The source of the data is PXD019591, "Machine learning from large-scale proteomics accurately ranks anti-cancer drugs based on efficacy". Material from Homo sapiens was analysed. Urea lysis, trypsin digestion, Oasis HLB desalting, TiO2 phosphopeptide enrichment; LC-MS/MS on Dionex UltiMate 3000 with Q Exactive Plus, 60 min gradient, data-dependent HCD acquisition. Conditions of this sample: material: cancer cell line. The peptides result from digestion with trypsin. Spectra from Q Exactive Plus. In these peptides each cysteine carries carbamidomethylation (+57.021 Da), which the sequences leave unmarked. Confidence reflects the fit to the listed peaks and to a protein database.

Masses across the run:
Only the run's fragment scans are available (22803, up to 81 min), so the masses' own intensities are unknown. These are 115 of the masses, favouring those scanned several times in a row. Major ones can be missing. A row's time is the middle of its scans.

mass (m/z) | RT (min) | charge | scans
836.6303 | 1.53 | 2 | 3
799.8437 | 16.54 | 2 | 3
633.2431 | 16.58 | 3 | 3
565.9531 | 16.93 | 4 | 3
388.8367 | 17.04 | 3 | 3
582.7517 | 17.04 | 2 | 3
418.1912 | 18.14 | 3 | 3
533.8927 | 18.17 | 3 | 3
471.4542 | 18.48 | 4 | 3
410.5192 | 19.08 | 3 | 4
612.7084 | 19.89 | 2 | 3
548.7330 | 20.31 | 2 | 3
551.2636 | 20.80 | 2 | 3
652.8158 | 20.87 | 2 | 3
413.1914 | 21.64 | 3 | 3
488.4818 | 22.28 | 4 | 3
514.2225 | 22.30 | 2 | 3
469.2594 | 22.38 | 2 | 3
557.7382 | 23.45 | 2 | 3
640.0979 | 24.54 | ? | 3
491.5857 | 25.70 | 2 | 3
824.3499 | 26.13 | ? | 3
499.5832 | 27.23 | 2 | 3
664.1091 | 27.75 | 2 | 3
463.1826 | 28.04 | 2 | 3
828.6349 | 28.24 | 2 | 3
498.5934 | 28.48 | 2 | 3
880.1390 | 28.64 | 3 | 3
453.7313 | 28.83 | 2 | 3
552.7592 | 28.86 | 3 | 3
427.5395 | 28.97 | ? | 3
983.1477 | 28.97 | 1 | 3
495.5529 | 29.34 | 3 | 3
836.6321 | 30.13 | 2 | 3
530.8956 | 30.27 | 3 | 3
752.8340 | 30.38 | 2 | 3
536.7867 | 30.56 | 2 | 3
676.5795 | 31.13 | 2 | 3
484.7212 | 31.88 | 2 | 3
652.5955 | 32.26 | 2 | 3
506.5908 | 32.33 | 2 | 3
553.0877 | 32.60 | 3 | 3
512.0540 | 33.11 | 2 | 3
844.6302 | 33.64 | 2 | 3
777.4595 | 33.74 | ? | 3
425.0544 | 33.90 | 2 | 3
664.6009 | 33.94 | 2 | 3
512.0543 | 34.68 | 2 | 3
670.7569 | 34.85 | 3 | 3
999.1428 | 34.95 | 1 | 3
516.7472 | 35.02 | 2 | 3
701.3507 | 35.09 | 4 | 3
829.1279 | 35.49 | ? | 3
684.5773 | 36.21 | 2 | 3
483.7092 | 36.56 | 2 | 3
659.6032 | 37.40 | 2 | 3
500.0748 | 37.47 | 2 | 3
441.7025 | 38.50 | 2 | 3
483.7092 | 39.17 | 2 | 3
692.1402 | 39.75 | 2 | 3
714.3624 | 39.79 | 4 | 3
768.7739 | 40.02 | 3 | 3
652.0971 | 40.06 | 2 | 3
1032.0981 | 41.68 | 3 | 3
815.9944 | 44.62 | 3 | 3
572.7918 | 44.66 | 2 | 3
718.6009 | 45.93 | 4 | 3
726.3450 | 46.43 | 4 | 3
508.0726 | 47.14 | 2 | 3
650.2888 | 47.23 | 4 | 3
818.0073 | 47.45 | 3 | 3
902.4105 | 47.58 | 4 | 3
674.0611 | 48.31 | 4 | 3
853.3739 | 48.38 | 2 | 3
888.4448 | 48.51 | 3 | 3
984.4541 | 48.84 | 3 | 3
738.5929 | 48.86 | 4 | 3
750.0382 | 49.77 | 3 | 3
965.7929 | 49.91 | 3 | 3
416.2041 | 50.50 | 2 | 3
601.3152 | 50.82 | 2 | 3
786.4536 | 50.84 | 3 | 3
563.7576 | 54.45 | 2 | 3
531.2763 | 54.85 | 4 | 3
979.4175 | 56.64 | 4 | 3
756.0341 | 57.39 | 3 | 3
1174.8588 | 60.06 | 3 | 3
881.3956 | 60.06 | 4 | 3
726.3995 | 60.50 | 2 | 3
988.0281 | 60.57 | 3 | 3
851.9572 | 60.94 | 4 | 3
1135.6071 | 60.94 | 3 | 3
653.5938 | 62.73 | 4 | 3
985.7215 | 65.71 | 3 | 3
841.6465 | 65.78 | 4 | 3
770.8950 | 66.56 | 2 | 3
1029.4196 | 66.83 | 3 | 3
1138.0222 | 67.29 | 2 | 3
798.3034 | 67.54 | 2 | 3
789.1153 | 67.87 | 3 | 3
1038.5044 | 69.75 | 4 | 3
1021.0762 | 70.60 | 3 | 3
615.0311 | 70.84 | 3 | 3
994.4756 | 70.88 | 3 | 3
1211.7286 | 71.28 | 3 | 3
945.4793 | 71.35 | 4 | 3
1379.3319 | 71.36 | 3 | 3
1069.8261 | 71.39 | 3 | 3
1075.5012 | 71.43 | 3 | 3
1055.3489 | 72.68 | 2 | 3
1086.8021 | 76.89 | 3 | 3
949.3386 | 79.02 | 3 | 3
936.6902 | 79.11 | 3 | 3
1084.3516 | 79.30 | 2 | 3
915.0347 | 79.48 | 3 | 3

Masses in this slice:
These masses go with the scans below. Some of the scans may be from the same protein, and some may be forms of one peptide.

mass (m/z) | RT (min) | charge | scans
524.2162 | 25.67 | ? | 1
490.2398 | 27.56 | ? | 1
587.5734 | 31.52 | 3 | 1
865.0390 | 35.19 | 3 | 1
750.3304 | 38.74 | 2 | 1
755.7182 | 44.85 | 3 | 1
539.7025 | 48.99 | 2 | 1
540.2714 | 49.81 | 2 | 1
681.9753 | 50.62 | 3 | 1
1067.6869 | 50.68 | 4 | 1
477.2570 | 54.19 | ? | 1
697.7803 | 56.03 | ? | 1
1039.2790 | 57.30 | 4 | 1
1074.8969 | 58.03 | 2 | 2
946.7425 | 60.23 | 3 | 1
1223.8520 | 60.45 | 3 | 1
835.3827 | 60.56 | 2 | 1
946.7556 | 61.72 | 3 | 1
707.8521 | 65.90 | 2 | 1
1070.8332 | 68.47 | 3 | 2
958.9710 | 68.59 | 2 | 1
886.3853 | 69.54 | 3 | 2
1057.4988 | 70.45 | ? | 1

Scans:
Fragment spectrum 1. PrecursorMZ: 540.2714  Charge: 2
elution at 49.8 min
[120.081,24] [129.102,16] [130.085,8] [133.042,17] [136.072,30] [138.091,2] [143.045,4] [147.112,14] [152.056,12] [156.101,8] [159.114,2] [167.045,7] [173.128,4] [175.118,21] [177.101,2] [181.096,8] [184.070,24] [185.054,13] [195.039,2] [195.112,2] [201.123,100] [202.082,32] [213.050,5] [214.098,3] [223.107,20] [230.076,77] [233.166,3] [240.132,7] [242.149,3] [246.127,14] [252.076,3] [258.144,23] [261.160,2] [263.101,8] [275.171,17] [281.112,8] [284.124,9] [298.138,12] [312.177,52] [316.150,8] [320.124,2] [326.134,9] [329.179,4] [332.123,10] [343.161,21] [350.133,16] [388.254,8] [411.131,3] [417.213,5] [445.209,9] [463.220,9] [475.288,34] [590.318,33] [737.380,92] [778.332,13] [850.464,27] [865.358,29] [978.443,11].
Assigned peaks:
ion	m/z
int. SL	201.12
y6	737.38
b2	230.08
y4	475.29
y5	590.32
a2	202.08
y7	850.46
imm(F)	120.08
y2-NH3	258.14
b3	343.16
y2	275.17
y1-H2O	129.10
int. FDS	350.13
y1	147.11
int. DSL-H2O	298.14
int. FDS-H2O	332.12
int. IFDS	463.22
b3-NH3	326.13
y3	388.25
int. DSL	316.15
y1-NH3	130.09
int. FD	263.10
b2-NH3	213.05
int. SL-CO	173.13
int. SLQ	329.18
int. IF-CO	233.17
int. LQ	242.15
int. IF	261.16
Best match: NDIFDSLQK
Estimated confidence: 99%
Other candidates: n/a
Protein: Exopolyphosphatase PRUNE1 (PRUNE1, Q86TP1)

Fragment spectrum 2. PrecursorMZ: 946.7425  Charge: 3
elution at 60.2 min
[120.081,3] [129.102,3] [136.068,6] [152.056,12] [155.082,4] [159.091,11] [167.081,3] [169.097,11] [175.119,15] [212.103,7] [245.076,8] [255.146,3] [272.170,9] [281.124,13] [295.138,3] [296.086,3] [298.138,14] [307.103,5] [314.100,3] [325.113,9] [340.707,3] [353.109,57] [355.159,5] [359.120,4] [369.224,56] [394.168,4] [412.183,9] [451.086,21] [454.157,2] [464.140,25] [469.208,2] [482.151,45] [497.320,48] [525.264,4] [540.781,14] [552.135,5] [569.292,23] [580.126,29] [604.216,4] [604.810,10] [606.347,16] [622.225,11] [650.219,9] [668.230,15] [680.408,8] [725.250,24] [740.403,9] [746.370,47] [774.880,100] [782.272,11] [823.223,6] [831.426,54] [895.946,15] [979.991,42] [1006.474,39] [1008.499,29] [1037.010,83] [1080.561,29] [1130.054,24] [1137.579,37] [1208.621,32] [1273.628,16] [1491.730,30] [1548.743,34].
Assigned peaks:
ion	m/z
y15(2+)	774.88
y21(2+)	1037.01
b4-H3PO4	353.11
y3	369.22
y16(2+)	831.43
y4	497.32
y14(2+)	746.37
b5-H3PO4	482.15
y19(2+)	979.99
y10	1137.58
y15	1548.74
y11	1208.62
y14	1491.73
y20(2+)	1008.50
b5	580.13
y9	1080.56
y22(2+)	1130.05
b7-H3PO4	725.25
y10(2+)	569.29
b4	451.09
y1	175.12
y17(2+)	895.95
b6-H3PO4	668.23
int. PAE	298.14
y9(2+)	540.78
imm(W)	159.09
b8-H3PO4	782.27
int. PA	169.10
y11(2+)	604.81
y6	740.40
y2	272.17
int. PGEAG	412.18
int. DE	245.08
int. GGP	212.10
b7	823.22
a5	552.14
int. GPAE	355.16
int. GP	155.08
y2-NH3	255.15
Best match: [Gln->pyro-Glu]-QGS[Phospho]DEWGGPAELGPGEAGPGWQDKPPR
Estimated confidence: 99%
Other candidates: n/a
Protein: Protein Smaug homolog 2 (SAMD4B, Q5PRF9)

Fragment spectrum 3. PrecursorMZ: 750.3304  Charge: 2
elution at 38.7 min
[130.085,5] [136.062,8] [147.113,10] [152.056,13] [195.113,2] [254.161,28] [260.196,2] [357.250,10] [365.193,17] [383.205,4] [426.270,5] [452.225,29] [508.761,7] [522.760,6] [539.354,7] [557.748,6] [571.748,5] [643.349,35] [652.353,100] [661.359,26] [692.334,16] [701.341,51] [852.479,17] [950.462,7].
Assigned peaks:
ion	m/z
prec-H3PO4(2+)	701.34
b4-H3PO4	452.23
b2	254.16
b3-H2O	365.19
y8-H3PO4	852.48
y1	147.11
y3	357.25
y5-H3PO4	539.35
y8	950.46
y4-H3PO4	426.27
y1-NH3	130.09
b10-H3PO4(2+)	571.75
b3	383.21
y2	260.20
Best match: RPES[Phospho]PSEIS[Phospho]PIK
Estimated confidence: 95%
Other candidates: n/a
Protein: Wings apart-like protein homolog (WAPL, Q7Z5K2)

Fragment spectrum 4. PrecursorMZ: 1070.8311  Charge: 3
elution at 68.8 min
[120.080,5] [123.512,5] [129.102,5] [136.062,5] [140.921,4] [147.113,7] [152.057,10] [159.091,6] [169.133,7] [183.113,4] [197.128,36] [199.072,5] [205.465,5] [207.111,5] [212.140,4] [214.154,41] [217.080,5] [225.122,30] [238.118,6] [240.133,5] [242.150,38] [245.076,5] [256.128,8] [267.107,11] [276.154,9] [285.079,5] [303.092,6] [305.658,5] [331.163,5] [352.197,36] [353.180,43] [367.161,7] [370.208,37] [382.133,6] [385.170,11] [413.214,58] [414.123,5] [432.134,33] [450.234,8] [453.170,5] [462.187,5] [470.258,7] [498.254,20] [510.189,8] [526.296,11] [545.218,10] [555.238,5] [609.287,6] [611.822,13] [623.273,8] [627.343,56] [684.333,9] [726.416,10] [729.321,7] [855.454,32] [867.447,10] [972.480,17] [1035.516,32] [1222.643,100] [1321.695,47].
Assigned peaks:
ion	m/z
y11-H3PO4	1222.64
y3	413.21
y5	627.34
y12-H3PO4	1321.70
b3-NH3	353.18
a2	214.15
b2	242.15
b3	370.21
b3-H2O	352.20
y7	855.45
b9-H2O	1035.52
b2-NH3	225.12
int. PASEL	498.25
y11-H3PO4(2+)	611.82
int. PASE	385.17
y4	526.30
int. HE	267.11
y6	726.42
b8	867.45
int. PASELW	684.33
y2	276.15
b4-NH3	450.23
int. PAS	256.13
int. LQEV	470.26
y1	147.11
imm(W)	159.09
int. PAS-H2O	238.12
y5-NH3(2+)	305.66
int. SE	217.08
y1-H2O	129.10
y3(2+)	207.11
int. SE-H2O	199.07
Best match: QLQPASELWSS[Phospho]DGAAGLVGS[Phospho]LQEVTIHEK
Estimated confidence: 35%
Other candidates: QLQPASELWS[Phospho]SDGAAGLVGS[Phospho]LQEVTIHEK [30%]; QLQPAS[Phospho]ELWSSDGAAGLVGS[Phospho]LQEVTIHEK [25%]
These differ only in where the modification sits.
Protein: Anaphase-promoting complex subunit 1 (ANAPC1, Q9H1A4)

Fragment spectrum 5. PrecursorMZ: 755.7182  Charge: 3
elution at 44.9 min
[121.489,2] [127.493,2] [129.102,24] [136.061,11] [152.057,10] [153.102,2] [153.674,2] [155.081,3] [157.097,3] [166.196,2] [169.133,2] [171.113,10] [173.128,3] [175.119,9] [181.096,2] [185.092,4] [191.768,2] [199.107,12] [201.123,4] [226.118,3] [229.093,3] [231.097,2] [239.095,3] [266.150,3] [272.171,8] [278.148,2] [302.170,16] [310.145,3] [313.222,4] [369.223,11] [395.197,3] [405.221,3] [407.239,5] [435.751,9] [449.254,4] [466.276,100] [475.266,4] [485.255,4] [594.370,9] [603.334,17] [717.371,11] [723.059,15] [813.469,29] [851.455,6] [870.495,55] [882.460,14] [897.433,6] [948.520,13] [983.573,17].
Assigned peaks:
ion	m/z
y4	466.28
y8	870.50
y7	813.47
y5	603.33
y9	983.57
y5(2+)	302.17
prec-H3PO4(3+)	723.06
b9-H3PO4	882.46
y3	369.22
int. LG	171.11
y1	175.12
y8(2+)	435.75
y2	272.17
y7(2+)	407.24
b10-H3PO4(2+)	485.26
y4-NH3	449.25
b3	313.22
int. SI	201.12
int. SI-CO	173.13
int. GP	155.08
int. GPIH	405.22
Best match: KLAS[Phospho]QGDSISSQLGPIHPPPR
Estimated confidence: 40%
Other candidates: KLASQGDS[Phospho]ISSQLGPIHPPPR [30%]; KLASQGDSIS[Phospho]SQLGPIHPPPR [20%]; KLASQGDSISS[Phospho]QLGPIHPPPR [10%]
These differ only in where the modification sits.
Protein: Far upstream element-binding protein 2 (KHSRP, Q92945)

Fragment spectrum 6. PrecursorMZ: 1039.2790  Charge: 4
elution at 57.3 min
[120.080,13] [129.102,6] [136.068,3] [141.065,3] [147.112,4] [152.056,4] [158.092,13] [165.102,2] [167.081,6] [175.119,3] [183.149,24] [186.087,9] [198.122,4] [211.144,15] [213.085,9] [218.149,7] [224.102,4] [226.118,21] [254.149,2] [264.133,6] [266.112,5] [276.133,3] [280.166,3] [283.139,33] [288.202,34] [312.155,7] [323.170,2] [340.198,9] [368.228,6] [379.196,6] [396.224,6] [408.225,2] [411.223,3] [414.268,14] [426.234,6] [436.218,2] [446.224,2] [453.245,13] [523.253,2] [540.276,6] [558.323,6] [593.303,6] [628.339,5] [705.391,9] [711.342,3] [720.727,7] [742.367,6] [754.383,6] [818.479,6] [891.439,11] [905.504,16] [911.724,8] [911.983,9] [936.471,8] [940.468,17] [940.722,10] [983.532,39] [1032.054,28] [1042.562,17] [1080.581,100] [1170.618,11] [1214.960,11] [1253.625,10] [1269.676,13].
Assigned peaks:
ion	m/z
y20(2+)	1080.58
y18(2+)	983.53
b3	283.14
y19(2+)	1032.05
int. PL-CO	183.15
int. PQ	226.12
y10	1042.56
y9	905.50
int. PL	211.14
y4	414.27
a2	158.09
y12	1269.68
imm(F)	120.08
y11	1170.62
y35(3+)	1253.63
int. PNK	340.20
y7	705.39
b2	186.09
y2	218.15
y20(3+)	720.73
y1-H2O	129.10
a4	368.23
y6	558.32
y8	818.48
b4-NH3	379.20
b4	396.22
b3-NH3	266.11
int. PQ-CO	198.12
y1	147.11
int. QF	276.13
int. PPQ	323.17
Best match: NAPLPS[Phospho]LQNGPNTPNKPSSPPPPQQFVVQHSLFGSPVAK
Estimated confidence: 30%
Other candidates: NAPLPSLQNGPNT[Phospho]PNKPSSPPPPQQFVVQHSLFGSPVAK [30%]; NAPLPSLQNGPNTPNKPSS[Phospho]PPPPQQFVVQHSLFGSPVAK [25%]; NAPLPSLQNGPNTPNKPS[Phospho]SPPPPQQFVVQHSLFGSPVAK [5%]
These differ only in where the modification sits.
Protein: Myocardin-related transcription factor B (MRTFB, Q9ULH7)

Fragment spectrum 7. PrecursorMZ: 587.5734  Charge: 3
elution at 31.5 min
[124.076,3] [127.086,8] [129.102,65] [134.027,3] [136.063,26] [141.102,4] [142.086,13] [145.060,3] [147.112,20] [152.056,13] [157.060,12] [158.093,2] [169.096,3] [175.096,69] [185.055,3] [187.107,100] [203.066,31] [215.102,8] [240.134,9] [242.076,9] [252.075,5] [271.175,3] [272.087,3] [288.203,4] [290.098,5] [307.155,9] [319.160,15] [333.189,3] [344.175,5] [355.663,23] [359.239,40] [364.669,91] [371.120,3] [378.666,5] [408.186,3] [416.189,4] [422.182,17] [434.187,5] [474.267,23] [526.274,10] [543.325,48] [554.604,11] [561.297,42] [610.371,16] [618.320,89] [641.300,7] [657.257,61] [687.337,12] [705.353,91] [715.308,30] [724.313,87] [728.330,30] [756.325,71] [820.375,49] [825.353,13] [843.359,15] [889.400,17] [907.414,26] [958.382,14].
Assigned peaks:
ion	m/z
int. VS	187.11
y7	705.35
y6	618.32
b8-H3PO4	756.33
b7-H3PO4	657.26
y8	820.38
y5	561.30
y3	359.24
b2	203.07
y9	907.41
y4	474.27
b9-H3PO4(2+)	422.18
y9-H2O	889.40
b9-H3PO4	843.36
b10-H3PO4	958.38
y7-H2O	687.34
b3-H2O	242.08
b8-H3PO4(2+)	378.67
y7-H2O(2+)	344.18
int. SDS	290.10
y2	288.20
b4	416.19
int. SG	145.06
int. VS-H2O	169.10
b2-H2O	185.06
int. SDS-H2O	272.09
y2-NH3	271.18
y1-NH3	158.09
Best match: DSGRGDS[Phospho]VSDSGSDALR
Estimated confidence: 98%
Other candidates: n/a
Protein: Programmed cell death protein 4 (PDCD4, Q53EL6)

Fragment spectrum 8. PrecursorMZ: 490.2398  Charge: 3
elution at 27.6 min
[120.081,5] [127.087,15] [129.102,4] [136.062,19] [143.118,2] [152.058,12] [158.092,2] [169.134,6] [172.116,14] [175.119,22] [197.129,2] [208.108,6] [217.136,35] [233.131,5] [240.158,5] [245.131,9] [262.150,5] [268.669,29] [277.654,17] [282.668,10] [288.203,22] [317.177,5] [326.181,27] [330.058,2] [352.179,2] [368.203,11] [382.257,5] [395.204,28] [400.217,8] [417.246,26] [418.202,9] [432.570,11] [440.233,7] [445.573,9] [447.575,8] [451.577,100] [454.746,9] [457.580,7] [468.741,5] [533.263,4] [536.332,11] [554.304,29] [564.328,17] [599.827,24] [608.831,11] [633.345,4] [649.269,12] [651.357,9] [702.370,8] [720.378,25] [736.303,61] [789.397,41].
Assigned peaks:
ion	m/z
y4	554.30
y5(2+)	326.18
y3	417.25
b8-H3PO4	720.38
y1	175.12
y2	288.20
y4(2+)	277.65
b6	564.33
a2	127.09
a6	536.33
b4	368.20
y11-H3PO4(2+)	608.83
b6(2+)	282.67
y5	651.36
y3-NH3	400.22
prec-H3PO4(3+)	457.58
b5(2+)	233.13
b7-H3PO4(2+)	317.18
b7-H3PO4	633.35
y1-NH3	158.09
Best match: GPGRPVS[Phospho]SPHELR
Estimated confidence: 80%
Other candidates: GPGRPVSS[Phospho]PHELR [20%]
These differ only in where the modification sits.
Protein: Protein SPT2 homolog (SPTY2D1, Q68D10)

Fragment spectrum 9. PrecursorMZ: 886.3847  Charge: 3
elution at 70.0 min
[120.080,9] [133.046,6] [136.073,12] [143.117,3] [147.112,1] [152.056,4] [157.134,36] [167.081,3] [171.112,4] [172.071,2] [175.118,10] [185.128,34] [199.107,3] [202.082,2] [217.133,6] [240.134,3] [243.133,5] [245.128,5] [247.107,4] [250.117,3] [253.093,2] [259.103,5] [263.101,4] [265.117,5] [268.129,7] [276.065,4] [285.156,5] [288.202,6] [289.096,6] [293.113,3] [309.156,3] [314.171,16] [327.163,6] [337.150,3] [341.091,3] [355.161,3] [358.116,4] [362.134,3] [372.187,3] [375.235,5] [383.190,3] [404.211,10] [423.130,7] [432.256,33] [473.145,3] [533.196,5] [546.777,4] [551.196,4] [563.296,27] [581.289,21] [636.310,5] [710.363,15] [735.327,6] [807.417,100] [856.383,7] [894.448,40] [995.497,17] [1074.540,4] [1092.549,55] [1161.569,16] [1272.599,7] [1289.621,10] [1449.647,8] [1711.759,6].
Assigned peaks:
ion	m/z
y7	807.42
y10	1092.55
y8	894.45
a2	157.13
b2	185.13
y4	432.26
y5	563.30
y11-H3PO4(2+)	581.29
b3	314.17
y11-H3PO4	1161.57
y6	710.36
imm(Y)	136.07
y1	175.12
y7(2+)	404.21
y12-H3PO4	1289.62
imm(F)	120.08
y13-H3PO4	1449.65
y15-H3PO4(2+)	856.38
int. FDC	423.13
int. CQ	289.10
y15-H3PO4	1711.76
b7	735.33
int. PF-CO	217.13
y2	288.20
int. EY-CO	265.12
y3	375.24
int. SNG	259.10
int. NGI	285.16
int. LE	243.13
int. PF	245.13
int. GI	171.11
y10-H2O	1074.54
int. FD	263.10
int. DC	276.07
y10(2+)	546.78
int. PTSP	383.19
int. EY	293.11
int. PT	199.11
int. GI-CO	143.12
int. SNGI	372.19
int. SN	202.08
int. NG	172.07
Best match: ALEYSNGIFDCQS[Phospho]PTSPFMGSLR
Estimated confidence: 99%
Other candidates: n/a
Protein: Liprin-beta-1 (PPFIBP1, Q86W92)

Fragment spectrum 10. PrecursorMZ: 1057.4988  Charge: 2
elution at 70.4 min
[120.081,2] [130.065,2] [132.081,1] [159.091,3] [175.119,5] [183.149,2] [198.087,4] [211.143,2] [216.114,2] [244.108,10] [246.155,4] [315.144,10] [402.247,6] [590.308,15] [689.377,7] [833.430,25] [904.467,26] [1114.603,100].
Assigned peaks:
ion	m/z
y12	1114.60
y10	904.47
y9	833.43
y6	590.31
b3	315.14
b2	244.11
y7	689.38
y4	402.25
y1	175.12
y2	246.16
imm(W)	159.09
imm(F)	120.08
int. LP	211.14
int. LP-CO	183.15
a2	216.11
Best match: GWAFGSNS[Phospho]LPIAGSVGMGVAR
Estimated confidence: 55%
Other candidates: GWAFGS[Phospho]NSLPIAGSVGMGVAR [45%]
These differ only in where the modification sits.
Protein: Protein Smaug homolog 2 (SAMD4B, Q5PRF9)

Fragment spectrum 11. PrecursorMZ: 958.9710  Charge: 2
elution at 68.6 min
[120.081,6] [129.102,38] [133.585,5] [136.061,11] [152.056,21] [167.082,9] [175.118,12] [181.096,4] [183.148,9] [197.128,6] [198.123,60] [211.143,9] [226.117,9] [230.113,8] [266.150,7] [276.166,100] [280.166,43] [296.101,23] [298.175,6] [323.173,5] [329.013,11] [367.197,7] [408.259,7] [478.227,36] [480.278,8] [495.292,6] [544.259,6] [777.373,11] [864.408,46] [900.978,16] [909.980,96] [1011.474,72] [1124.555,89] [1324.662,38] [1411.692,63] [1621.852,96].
Assigned peaks:
ion	m/z
y2	276.17
y15	1621.85
prec-H3PO4(2+)	909.98
y10	1124.56
y9	1011.47
y13	1411.69
b2-H3PO4	198.12
y8	864.41
int. PLS-H2O	280.17
y12	1324.66
y4	478.23
b2	296.10
y1	175.12
y7	777.37
int. PL-CO	183.15
int. PL	211.14
b4-H3PO4	408.26
imm(F)	120.08
int. PLS	298.18
b5-H3PO4	495.29
Best match: KS[Phospho]PLSSILFSALDSDTR
Estimated confidence: 99%
Other candidates: n/a
Protein: KAT8 regulatory NSL complex subunit 1 (KANSL1, Q7Z3B3)

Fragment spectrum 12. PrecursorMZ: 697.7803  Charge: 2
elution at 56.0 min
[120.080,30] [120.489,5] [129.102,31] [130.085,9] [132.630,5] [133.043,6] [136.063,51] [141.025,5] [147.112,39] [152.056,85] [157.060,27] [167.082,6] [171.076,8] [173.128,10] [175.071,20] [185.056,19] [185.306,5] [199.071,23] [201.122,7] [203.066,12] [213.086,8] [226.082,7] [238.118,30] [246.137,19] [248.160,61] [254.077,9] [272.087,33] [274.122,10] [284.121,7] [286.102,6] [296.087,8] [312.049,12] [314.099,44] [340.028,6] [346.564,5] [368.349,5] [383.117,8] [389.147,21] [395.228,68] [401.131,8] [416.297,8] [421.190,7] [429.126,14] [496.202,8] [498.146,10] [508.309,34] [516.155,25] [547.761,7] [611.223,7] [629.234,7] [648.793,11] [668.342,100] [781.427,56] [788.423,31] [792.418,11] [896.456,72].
Assigned peaks:
ion	m/z
y5	668.34
y7	896.46
y3	395.23
y2	248.16
y6	781.43
y1	147.11
y4	508.31
b3-H3PO4	272.09
y1-H2O	129.10
imm(F)	120.08
b5-H3PO4	516.16
int. DIC	389.15
a2	175.07
b2-H2O	185.06
b2	203.07
prec-H3PO4(2+)	648.79
int. IC	274.12
y1-NH3	130.09
b4-H3PO4	401.13
y9-H3PO4(2+)	547.76
b6-H3PO4	629.23
int. CLF	421.19
imm(C(cam))	133.04
Best match: SDS[Phospho]EDICLFTK
Estimated confidence: 90%
Other candidates: S[Phospho]DSEDICLFTK [5%]
These differ only in where the modification sits.
Protein: Ribosomal L1 domain-containing protein 1 (RSL1D1, O76021)

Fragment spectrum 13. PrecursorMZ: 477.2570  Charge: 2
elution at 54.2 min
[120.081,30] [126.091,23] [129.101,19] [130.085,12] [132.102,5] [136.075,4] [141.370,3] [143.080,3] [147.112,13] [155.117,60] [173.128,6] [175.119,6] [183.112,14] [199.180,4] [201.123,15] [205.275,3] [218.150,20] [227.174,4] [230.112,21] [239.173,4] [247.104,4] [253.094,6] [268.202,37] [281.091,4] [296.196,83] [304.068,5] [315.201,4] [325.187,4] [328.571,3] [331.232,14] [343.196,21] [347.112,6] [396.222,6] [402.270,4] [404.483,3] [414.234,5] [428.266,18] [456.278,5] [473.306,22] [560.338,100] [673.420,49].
Assigned peaks:
ion	m/z
y6	560.34
b3-H3PO4	296.20
y7	673.42
y5	473.31
int. SAA	230.11
int. LSAA	343.20
y2	218.15
y1-H2O	129.10
prec-H3PO4(2+)	428.27
y2-NH3	201.12
b2-H3PO4	183.11
y3	331.23
y1	147.11
y1-NH3	130.09
a2	253.09
y5-NH3	456.28
y4	402.27
int. LL	227.17
b2	281.09
int. LL-CO	199.18
int. AA	143.08
Best match: S[Phospho]LLSAALAK
Estimated confidence: 99%
Other candidates: n/a
Protein: PDZ domain-containing protein 8 (PDZD8, Q8NEN9)

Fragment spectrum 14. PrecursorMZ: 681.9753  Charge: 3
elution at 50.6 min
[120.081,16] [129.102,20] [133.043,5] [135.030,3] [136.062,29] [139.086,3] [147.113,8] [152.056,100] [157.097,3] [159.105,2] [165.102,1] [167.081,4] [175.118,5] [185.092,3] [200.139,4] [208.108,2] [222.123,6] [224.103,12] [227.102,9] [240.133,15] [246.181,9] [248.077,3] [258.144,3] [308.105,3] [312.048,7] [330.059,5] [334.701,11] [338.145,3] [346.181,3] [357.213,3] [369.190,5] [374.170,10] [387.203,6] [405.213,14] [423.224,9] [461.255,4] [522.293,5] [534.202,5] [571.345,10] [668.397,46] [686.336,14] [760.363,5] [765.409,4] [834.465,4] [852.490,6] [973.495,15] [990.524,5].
Assigned peaks:
ion	m/z
y6	668.40
y1-H2O	129.10
imm(F)	120.08
b2-H2O	240.13
b3	405.21
y6(2+)	334.70
y5	571.35
int. FPE	374.17
int. PPVE	423.22
y2	246.18
y1	147.11
b3-H2O	387.20
y8	852.49
int. PEFC	534.20
b6-H2O	760.36
imm(C(cam))	133.04
int. PPVEV	522.29
y9-H3PO4(2+)	461.26
y8-H2O	834.47
b2	258.14
y3-H2O	357.21
Best match: EKFPEFCSS[Phospho]PSPPVEVK
Estimated confidence: 95%
Other candidates: n/a
Protein: Integrator complex subunit 3 (INTS3, Q68E01)

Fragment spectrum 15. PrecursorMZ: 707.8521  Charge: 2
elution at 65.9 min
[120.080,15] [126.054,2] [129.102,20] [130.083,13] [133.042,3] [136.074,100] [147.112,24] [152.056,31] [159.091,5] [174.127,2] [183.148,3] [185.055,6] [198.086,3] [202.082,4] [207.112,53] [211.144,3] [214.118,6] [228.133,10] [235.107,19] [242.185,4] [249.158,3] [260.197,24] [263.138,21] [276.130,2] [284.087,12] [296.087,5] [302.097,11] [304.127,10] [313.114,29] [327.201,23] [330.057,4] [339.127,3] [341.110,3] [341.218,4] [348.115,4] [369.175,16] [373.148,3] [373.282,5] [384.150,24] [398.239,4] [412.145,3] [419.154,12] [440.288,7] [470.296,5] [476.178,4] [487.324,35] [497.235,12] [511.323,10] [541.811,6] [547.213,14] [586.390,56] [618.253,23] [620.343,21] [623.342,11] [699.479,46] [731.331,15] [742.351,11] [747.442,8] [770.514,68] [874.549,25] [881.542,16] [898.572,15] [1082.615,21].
Assigned peaks:
ion	m/z
imm(Y)	136.07
y7	770.51
y5	586.39
a2	207.11
y6	699.48
y4	487.32
y2	260.20
y1	147.11
int. IVN	327.20
b6-H3PO4	618.25
y10-H3PO4	1082.62
y1-H2O	129.10
b2	235.11
y8-NH3	881.54
b7-H3PO4	731.33
y8	898.57
b5-H3PO4	547.21
b4-H3PO4	419.15
y11-H3PO4(2+)	623.34
int. NL	228.13
b3-H3PO4	304.13
int. IVNL	440.29
y10-H3PO4(2+)	541.81
int. VN	214.12
y4-NH3	470.30
y3	373.28
int. AIVN	398.24
y2-H2O	242.19
int. NLL	341.22
Best match: AYS[Phospho]DQAIVNLLK
Estimated confidence: 99%
Other candidates: n/a
Protein: Stalled ribosome sensor GCN1 (GCN1, Q92616)

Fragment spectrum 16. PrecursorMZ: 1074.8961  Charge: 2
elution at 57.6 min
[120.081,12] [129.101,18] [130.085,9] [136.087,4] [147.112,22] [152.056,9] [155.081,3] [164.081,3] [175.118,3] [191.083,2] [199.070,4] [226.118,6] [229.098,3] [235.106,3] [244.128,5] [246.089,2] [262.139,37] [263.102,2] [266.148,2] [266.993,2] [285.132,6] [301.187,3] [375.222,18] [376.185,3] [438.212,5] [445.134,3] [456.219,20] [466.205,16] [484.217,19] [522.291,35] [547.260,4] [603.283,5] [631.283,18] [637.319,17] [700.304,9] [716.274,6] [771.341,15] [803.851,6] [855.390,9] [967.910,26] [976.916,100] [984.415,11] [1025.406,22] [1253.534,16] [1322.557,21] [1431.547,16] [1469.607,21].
Assigned peaks:
ion	m/z
y2	262.14
y4	522.29
y1	147.11
a5	456.22
b5	484.22
y3	375.22
y1-H2O	129.10
b6	631.28
y5	637.32
b5-H2O	466.21
y11-H3PO4	1253.53
b8-H3PO4	771.34
imm(F)	120.08
y1-NH3	130.09
b7-H3PO4	700.30
y7	855.39
int. HF	285.13
y2-H2O	244.13
a6	603.28
int. DF-CO	235.11
b2-H2O	155.08
int. DFL	376.19
int. DF	263.10
Best match: ATSSHFS[Phospho]AS[Phospho]EESMDFLDK
Estimated confidence: 98%
Other candidates: n/a
Protein: MYND-type zinc finger-containing chromatin reader ZMYND8 (ZMYND8, Q9ULU4)

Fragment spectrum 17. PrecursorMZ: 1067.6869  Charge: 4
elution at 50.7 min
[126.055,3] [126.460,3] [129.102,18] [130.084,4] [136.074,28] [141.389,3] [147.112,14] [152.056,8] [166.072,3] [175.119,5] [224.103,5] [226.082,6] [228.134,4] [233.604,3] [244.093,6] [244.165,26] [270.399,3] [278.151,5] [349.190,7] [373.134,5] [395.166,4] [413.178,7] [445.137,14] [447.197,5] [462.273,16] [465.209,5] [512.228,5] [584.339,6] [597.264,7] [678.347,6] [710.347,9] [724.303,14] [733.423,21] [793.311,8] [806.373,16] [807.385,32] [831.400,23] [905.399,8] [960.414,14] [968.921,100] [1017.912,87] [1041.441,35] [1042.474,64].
Assigned peaks:
ion	m/z
b10	1041.44
y7	807.39
imm(Y)	136.07
y1-H2O	129.10
y4	462.27
b13(2+)	724.30
y17-NH3(2+)	960.41
y1	147.11
b7	710.35
b4	413.18
b6	597.26
y6	678.35
b10-H2O(2+)	512.23
int. NEE	373.13
b4-H2O	395.17
y1-NH3	130.08
Best match: HSTSPSLDSEYNEELN[Deamidated]EDDS[Phospho]QSDEKDQDAIETDAMIK isolated at M+1
Estimated confidence: 30%
Other candidates: HSTSPSLDSEYNEELNEDDS[Phospho]QSDEKDQ[Deamidated]DAIETDAMIK isolated at M+1 [20%]; HSTSPSLDSEYNEELNEDDS[Phospho]QSDEKDQDAIETDAMIK isolated at M+2 [10%]; HSTSPSLDSEYNEELNEDDSQS[Phospho]DEKDQDAIETDAMIK isolated at M+2 [10%]
Protein: Replication factor C subunit 1 (RFC1, P35251), if the peptide is right

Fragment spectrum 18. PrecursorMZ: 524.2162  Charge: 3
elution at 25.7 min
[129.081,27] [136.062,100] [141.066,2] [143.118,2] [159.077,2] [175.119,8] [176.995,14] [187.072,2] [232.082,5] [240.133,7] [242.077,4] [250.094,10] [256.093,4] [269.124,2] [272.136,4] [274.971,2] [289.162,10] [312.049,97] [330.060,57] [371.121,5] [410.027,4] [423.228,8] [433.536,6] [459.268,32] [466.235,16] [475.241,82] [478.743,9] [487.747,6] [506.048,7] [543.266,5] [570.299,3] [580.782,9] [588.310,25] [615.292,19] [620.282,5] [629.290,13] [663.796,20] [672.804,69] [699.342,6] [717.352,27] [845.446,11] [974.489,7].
Assigned peaks:
ion	m/z
y12-H3PO4(2+)	672.80
y4	459.27
y6	717.35
y5	588.31
y11-H3PO4(2+)	615.29
y7	845.45
y2	289.16
y8-H2O(2+)	478.74
y10(2+)	580.78
y1	175.12
y7(2+)	423.23
y8	974.49
y6-H2O	699.34
y8(2+)	487.75
y9-H2O(2+)	543.27
y2-NH3	272.14
y5-H2O	570.30
Best match: GADS[Phospho]GEEKEEGINR
Estimated confidence: 99%
Other candidates: n/a
Protein: Protein PBDC1 (PBDC1, Q9BVG4)

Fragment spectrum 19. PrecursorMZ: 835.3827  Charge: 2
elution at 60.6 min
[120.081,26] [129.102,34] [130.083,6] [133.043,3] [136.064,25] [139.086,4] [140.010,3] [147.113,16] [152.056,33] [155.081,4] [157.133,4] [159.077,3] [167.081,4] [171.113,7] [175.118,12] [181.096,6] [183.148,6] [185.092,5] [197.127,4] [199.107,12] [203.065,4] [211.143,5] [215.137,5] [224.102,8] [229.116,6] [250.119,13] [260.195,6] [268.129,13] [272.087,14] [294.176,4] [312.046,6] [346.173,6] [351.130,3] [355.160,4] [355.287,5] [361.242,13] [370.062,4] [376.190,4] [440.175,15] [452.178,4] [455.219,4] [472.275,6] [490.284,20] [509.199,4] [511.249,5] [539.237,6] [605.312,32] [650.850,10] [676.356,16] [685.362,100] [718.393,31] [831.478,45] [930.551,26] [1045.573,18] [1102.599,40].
Assigned peaks:
ion	m/z
y13-H3PO4(2+)	685.36
y7	831.48
y10	1102.60
y1-H2O	129.10
y5	605.31
y6	718.39
y8	930.55
y4	490.28
y9	1045.57
y1	147.11
b3-H3PO4	272.09
y3	361.24
int. PT	199.11
y12(2+)	650.85
int. PT-CO	171.11
int. PT-H2O	181.10
y4-H2O	472.28
y2	260.20
int. LD	229.12
y1-NH3	130.08
int. TL	215.14
b2	203.07
b3	370.06
int. TL-H2O	197.13
int. TG	159.08
Best match: SDS[Phospho]PTGDVLLDETLK
Estimated confidence: 99%
Other candidates: n/a
Protein: Golgi phosphoprotein 3-like (GOLPH3L, Q9H4A5)

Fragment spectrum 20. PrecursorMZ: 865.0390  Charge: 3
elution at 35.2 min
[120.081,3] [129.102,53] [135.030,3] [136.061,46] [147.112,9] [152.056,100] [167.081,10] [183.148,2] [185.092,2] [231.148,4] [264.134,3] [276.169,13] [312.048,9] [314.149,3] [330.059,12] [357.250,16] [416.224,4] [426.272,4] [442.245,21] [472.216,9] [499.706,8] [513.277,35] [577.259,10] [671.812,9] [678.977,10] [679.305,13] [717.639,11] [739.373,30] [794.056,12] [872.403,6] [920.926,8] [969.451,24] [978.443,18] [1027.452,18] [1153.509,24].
Assigned peaks:
ion	m/z
y1-H2O	129.10
y10	1153.51
b4-H3PO4	442.25
y19(2+)	1027.45
y3	357.25
b2	276.17
y10(2+)	577.26
y1	147.11
b13-H3PO4(2+)	671.81
y4-H3PO4	426.27
imm(F)	120.08
Best match: KFPS[Phospho]PPHSSNGHSPQDTSTS[Phospho]PIK
Estimated confidence: 70%
Other candidates: KFPS[Phospho]PPHSSNGHSPQDTS[Phospho]TSPIK [5%]
These differ only in where the modification sits.
Protein: MYND-type zinc finger-containing chromatin reader ZMYND8 (ZMYND8, Q9ULU4), if the peptide is right

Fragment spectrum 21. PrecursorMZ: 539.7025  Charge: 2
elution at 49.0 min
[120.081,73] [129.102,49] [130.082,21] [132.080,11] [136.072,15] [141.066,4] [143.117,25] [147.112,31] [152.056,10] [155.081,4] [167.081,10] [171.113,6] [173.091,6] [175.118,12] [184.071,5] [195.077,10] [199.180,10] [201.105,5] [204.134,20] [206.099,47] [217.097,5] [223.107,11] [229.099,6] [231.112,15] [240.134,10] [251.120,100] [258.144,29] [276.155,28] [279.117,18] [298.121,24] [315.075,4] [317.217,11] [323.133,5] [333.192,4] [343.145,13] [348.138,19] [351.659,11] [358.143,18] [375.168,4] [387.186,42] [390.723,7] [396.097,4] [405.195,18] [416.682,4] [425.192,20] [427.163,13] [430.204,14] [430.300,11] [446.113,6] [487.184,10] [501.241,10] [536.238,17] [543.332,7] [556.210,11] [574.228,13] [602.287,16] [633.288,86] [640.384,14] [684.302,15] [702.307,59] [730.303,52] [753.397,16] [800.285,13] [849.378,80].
Assigned peaks:
ion	m/z
a2	251.12
y5	633.29
y7-H3PO4	849.38
imm(F)	120.08
y6-H3PO4	702.31
y1-H2O	129.10
y3-H2O	387.19
y1	147.11
y2-H2O	258.14
y2	276.16
y7-H3PO4(2+)	425.19
b3-H3PO4	348.14
y3	405.20
int. PME	358.14
b2	279.12
y4	536.24
y6	800.29
y6-H3PO4(2+)	351.66
int. PMEE	487.18
int. PM	229.10
b3	446.11
int. PM-CO	201.11
int. S[Phospho]PM	396.10
int. FS[Phospho]	315.08
Best match: MFS[Phospho]PMEEK
Estimated confidence: 99%
Other candidates: n/a
Protein: AF4/FMR2 family member 4 (AFF4, Q9UHB7)

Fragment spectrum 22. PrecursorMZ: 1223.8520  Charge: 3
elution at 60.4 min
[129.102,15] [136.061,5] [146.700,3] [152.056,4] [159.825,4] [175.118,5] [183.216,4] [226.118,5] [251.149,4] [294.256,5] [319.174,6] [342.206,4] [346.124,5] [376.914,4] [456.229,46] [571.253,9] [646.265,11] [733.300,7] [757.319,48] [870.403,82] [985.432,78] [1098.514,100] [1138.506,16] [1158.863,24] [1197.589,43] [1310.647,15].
Assigned peaks:
ion	m/z
y10	1098.51
y8	870.40
y9	985.43
y7	757.32
y4	456.23
y11	1197.59
b6	646.27
y5	571.25
y3	319.17
y1	175.12
int. DET	346.12
int. HL	251.15
Best match: GKDETDS[Phospho]PTVHLGLDS[Phospho]DSESELVIDLGEDHSGR
Estimated confidence: 10%
Other candidates: GKDETDS[Phospho]PTVHLGLDSDS[Phospho]ESELVIDLGEDHSGR [10%]; GKDETDSPTVHLGLDS[Phospho]DS[Phospho]ESELVIDLGEDHSGR [10%]; GKDETDSPT[Phospho]VHLGLDS[Phospho]DSESELVIDLGEDHSGR [10%]
These differ only in where the modification sits.
Protein: MYND-type zinc finger-containing chromatin reader ZMYND8 (ZMYND8, Q9ULU4), if the peptide is right

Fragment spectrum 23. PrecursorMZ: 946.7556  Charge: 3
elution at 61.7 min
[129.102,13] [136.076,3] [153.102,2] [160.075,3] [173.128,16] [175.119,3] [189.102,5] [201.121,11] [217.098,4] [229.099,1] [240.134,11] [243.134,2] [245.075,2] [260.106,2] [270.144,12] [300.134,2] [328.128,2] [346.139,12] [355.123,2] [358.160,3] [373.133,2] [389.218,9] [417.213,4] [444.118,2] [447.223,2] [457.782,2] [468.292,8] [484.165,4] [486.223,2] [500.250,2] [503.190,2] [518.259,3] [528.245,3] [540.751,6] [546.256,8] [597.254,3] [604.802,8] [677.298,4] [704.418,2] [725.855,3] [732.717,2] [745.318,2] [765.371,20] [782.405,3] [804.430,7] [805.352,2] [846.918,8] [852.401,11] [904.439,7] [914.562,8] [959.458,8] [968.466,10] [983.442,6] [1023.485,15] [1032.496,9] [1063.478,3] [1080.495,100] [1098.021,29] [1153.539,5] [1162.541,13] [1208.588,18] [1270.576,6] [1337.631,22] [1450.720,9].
Assigned peaks:
ion	m/z
y9	1080.50
y18(2+)	1098.02
y11	1337.63
y6	765.37
y10	1208.59
a2	173.13
y17-H2O(2+)	1023.49
y19(2+)	1162.54
b3-H3PO4	270.14
y7	852.40
b2	201.12
y16(2+)	968.47
y12	1450.72
y17(2+)	1032.50
b5-H3PO4	546.26
y16-H2O(2+)	959.46
y10(2+)	604.80
y14(2+)	846.92
y15(2+)	904.44
y9(2+)	540.75
y8	983.44
y21-H3PO4(2+)	1270.58
y19-H2O(2+)	1153.54
b4-H3PO4	417.21
b6-H3PO4	677.30
y12(2+)	725.86
int. DEL	358.16
y9-NH3	1063.48
imm(Y)	136.08
y1	175.12
y13(2+)	782.41
int. MQ	260.11
int. DE	245.08
int. QDE-H2O	355.12
int. S[Phospho]FE	444.12
int. QDE	373.13
b7-H3PO4	805.35
int. MQQD	503.19
int. EL	243.13
int. PM	229.10
Best match: SLS[Phospho]FEMQQDELIEKPMSPMQYAR
Estimated confidence: 98%
Other candidates: n/a
Protein: Influenza virus NS1A-binding protein (IVNS1ABP, Q9Y6Y0)

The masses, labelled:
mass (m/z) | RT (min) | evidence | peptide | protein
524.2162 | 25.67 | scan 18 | GADS[Phospho]GEEKEEGINR | PBDC1
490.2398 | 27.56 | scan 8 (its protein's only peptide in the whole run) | GPGRPVS[Phospho]SPHELR (site uncertain) | SPTY2D1 (rests on one peptide)
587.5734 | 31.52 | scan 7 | DSGRGDS[Phospho]VSDSGSDALR | PDCD4
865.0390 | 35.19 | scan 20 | KFPS[Phospho]PPHSSNGHSPQDTSTS[Phospho]PIK (uncertain) | ZMYND8, if the peptide is right
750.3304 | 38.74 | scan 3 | RPES[Phospho]PSEIS[Phospho]PIK | WAPL
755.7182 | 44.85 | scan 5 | KLAS[Phospho]QGDSISSQLGPIHPPPR (site uncertain) | KHSRP
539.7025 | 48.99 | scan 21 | MFS[Phospho]PMEEK | AFF4
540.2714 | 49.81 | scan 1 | NDIFDSLQK | PRUNE1
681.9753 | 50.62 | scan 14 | EKFPEFCSS[Phospho]PSPPVEVK | INTS3
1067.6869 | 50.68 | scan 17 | HSTSPSLDSEYNEELN[Deamidated]EDDS[Phospho]QSDEKDQDAIETDAMIK isolated at M+1 (only a guess) | RFC1, if the peptide is right
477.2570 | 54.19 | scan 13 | S[Phospho]LLSAALAK | PDZD8
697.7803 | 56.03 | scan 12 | SDS[Phospho]EDICLFTK (site uncertain) | RSL1D1
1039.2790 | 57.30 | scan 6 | NAPLPS[Phospho]LQNGPNTPNKPSSPPPPQQFVVQHSLFGSPVAK (site uncertain) | MRTFB
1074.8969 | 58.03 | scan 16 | ATSSHFS[Phospho]AS[Phospho]EESMDFLDK | ZMYND8
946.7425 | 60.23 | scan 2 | [Gln->pyro-Glu]-QGS[Phospho]DEWGGPAELGPGEAGPGWQDKPPR | SAMD4B
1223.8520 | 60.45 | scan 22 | GKDETDS[Phospho]PTVHLGLDS[Phospho]DSESELVIDLGEDHSGR (only a guess) | ZMYND8, if the peptide is right
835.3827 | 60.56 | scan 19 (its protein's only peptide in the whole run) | SDS[Phospho]PTGDVLLDETLK | GOLPH3L (rests on one peptide)
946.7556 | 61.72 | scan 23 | SLS[Phospho]FEMQQDELIEKPMSPMQYAR | IVNS1ABP
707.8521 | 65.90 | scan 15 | AYS[Phospho]DQAIVNLLK | GCN1
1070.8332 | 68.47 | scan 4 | QLQPASELWSS[Phospho]DGAAGLVGS[Phospho]LQEVTIHEK (site uncertain) | ANAPC1
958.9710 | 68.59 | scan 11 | KS[Phospho]PLSSILFSALDSDTR | KANSL1
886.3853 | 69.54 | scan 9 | ALEYSNGIFDCQS[Phospho]PTSPFMGSLR | PPFIBP1
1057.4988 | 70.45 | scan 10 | GWAFGSNS[Phospho]LPIAGSVGMGVAR (site uncertain) | SAMD4B

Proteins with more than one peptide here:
- Scans 2 and 10: 2 peptides of Protein Smaug homolog 2 (SAMD4B, Q5PRF9). These scans cover residues 170-196 and 550-570 of its 694 residues.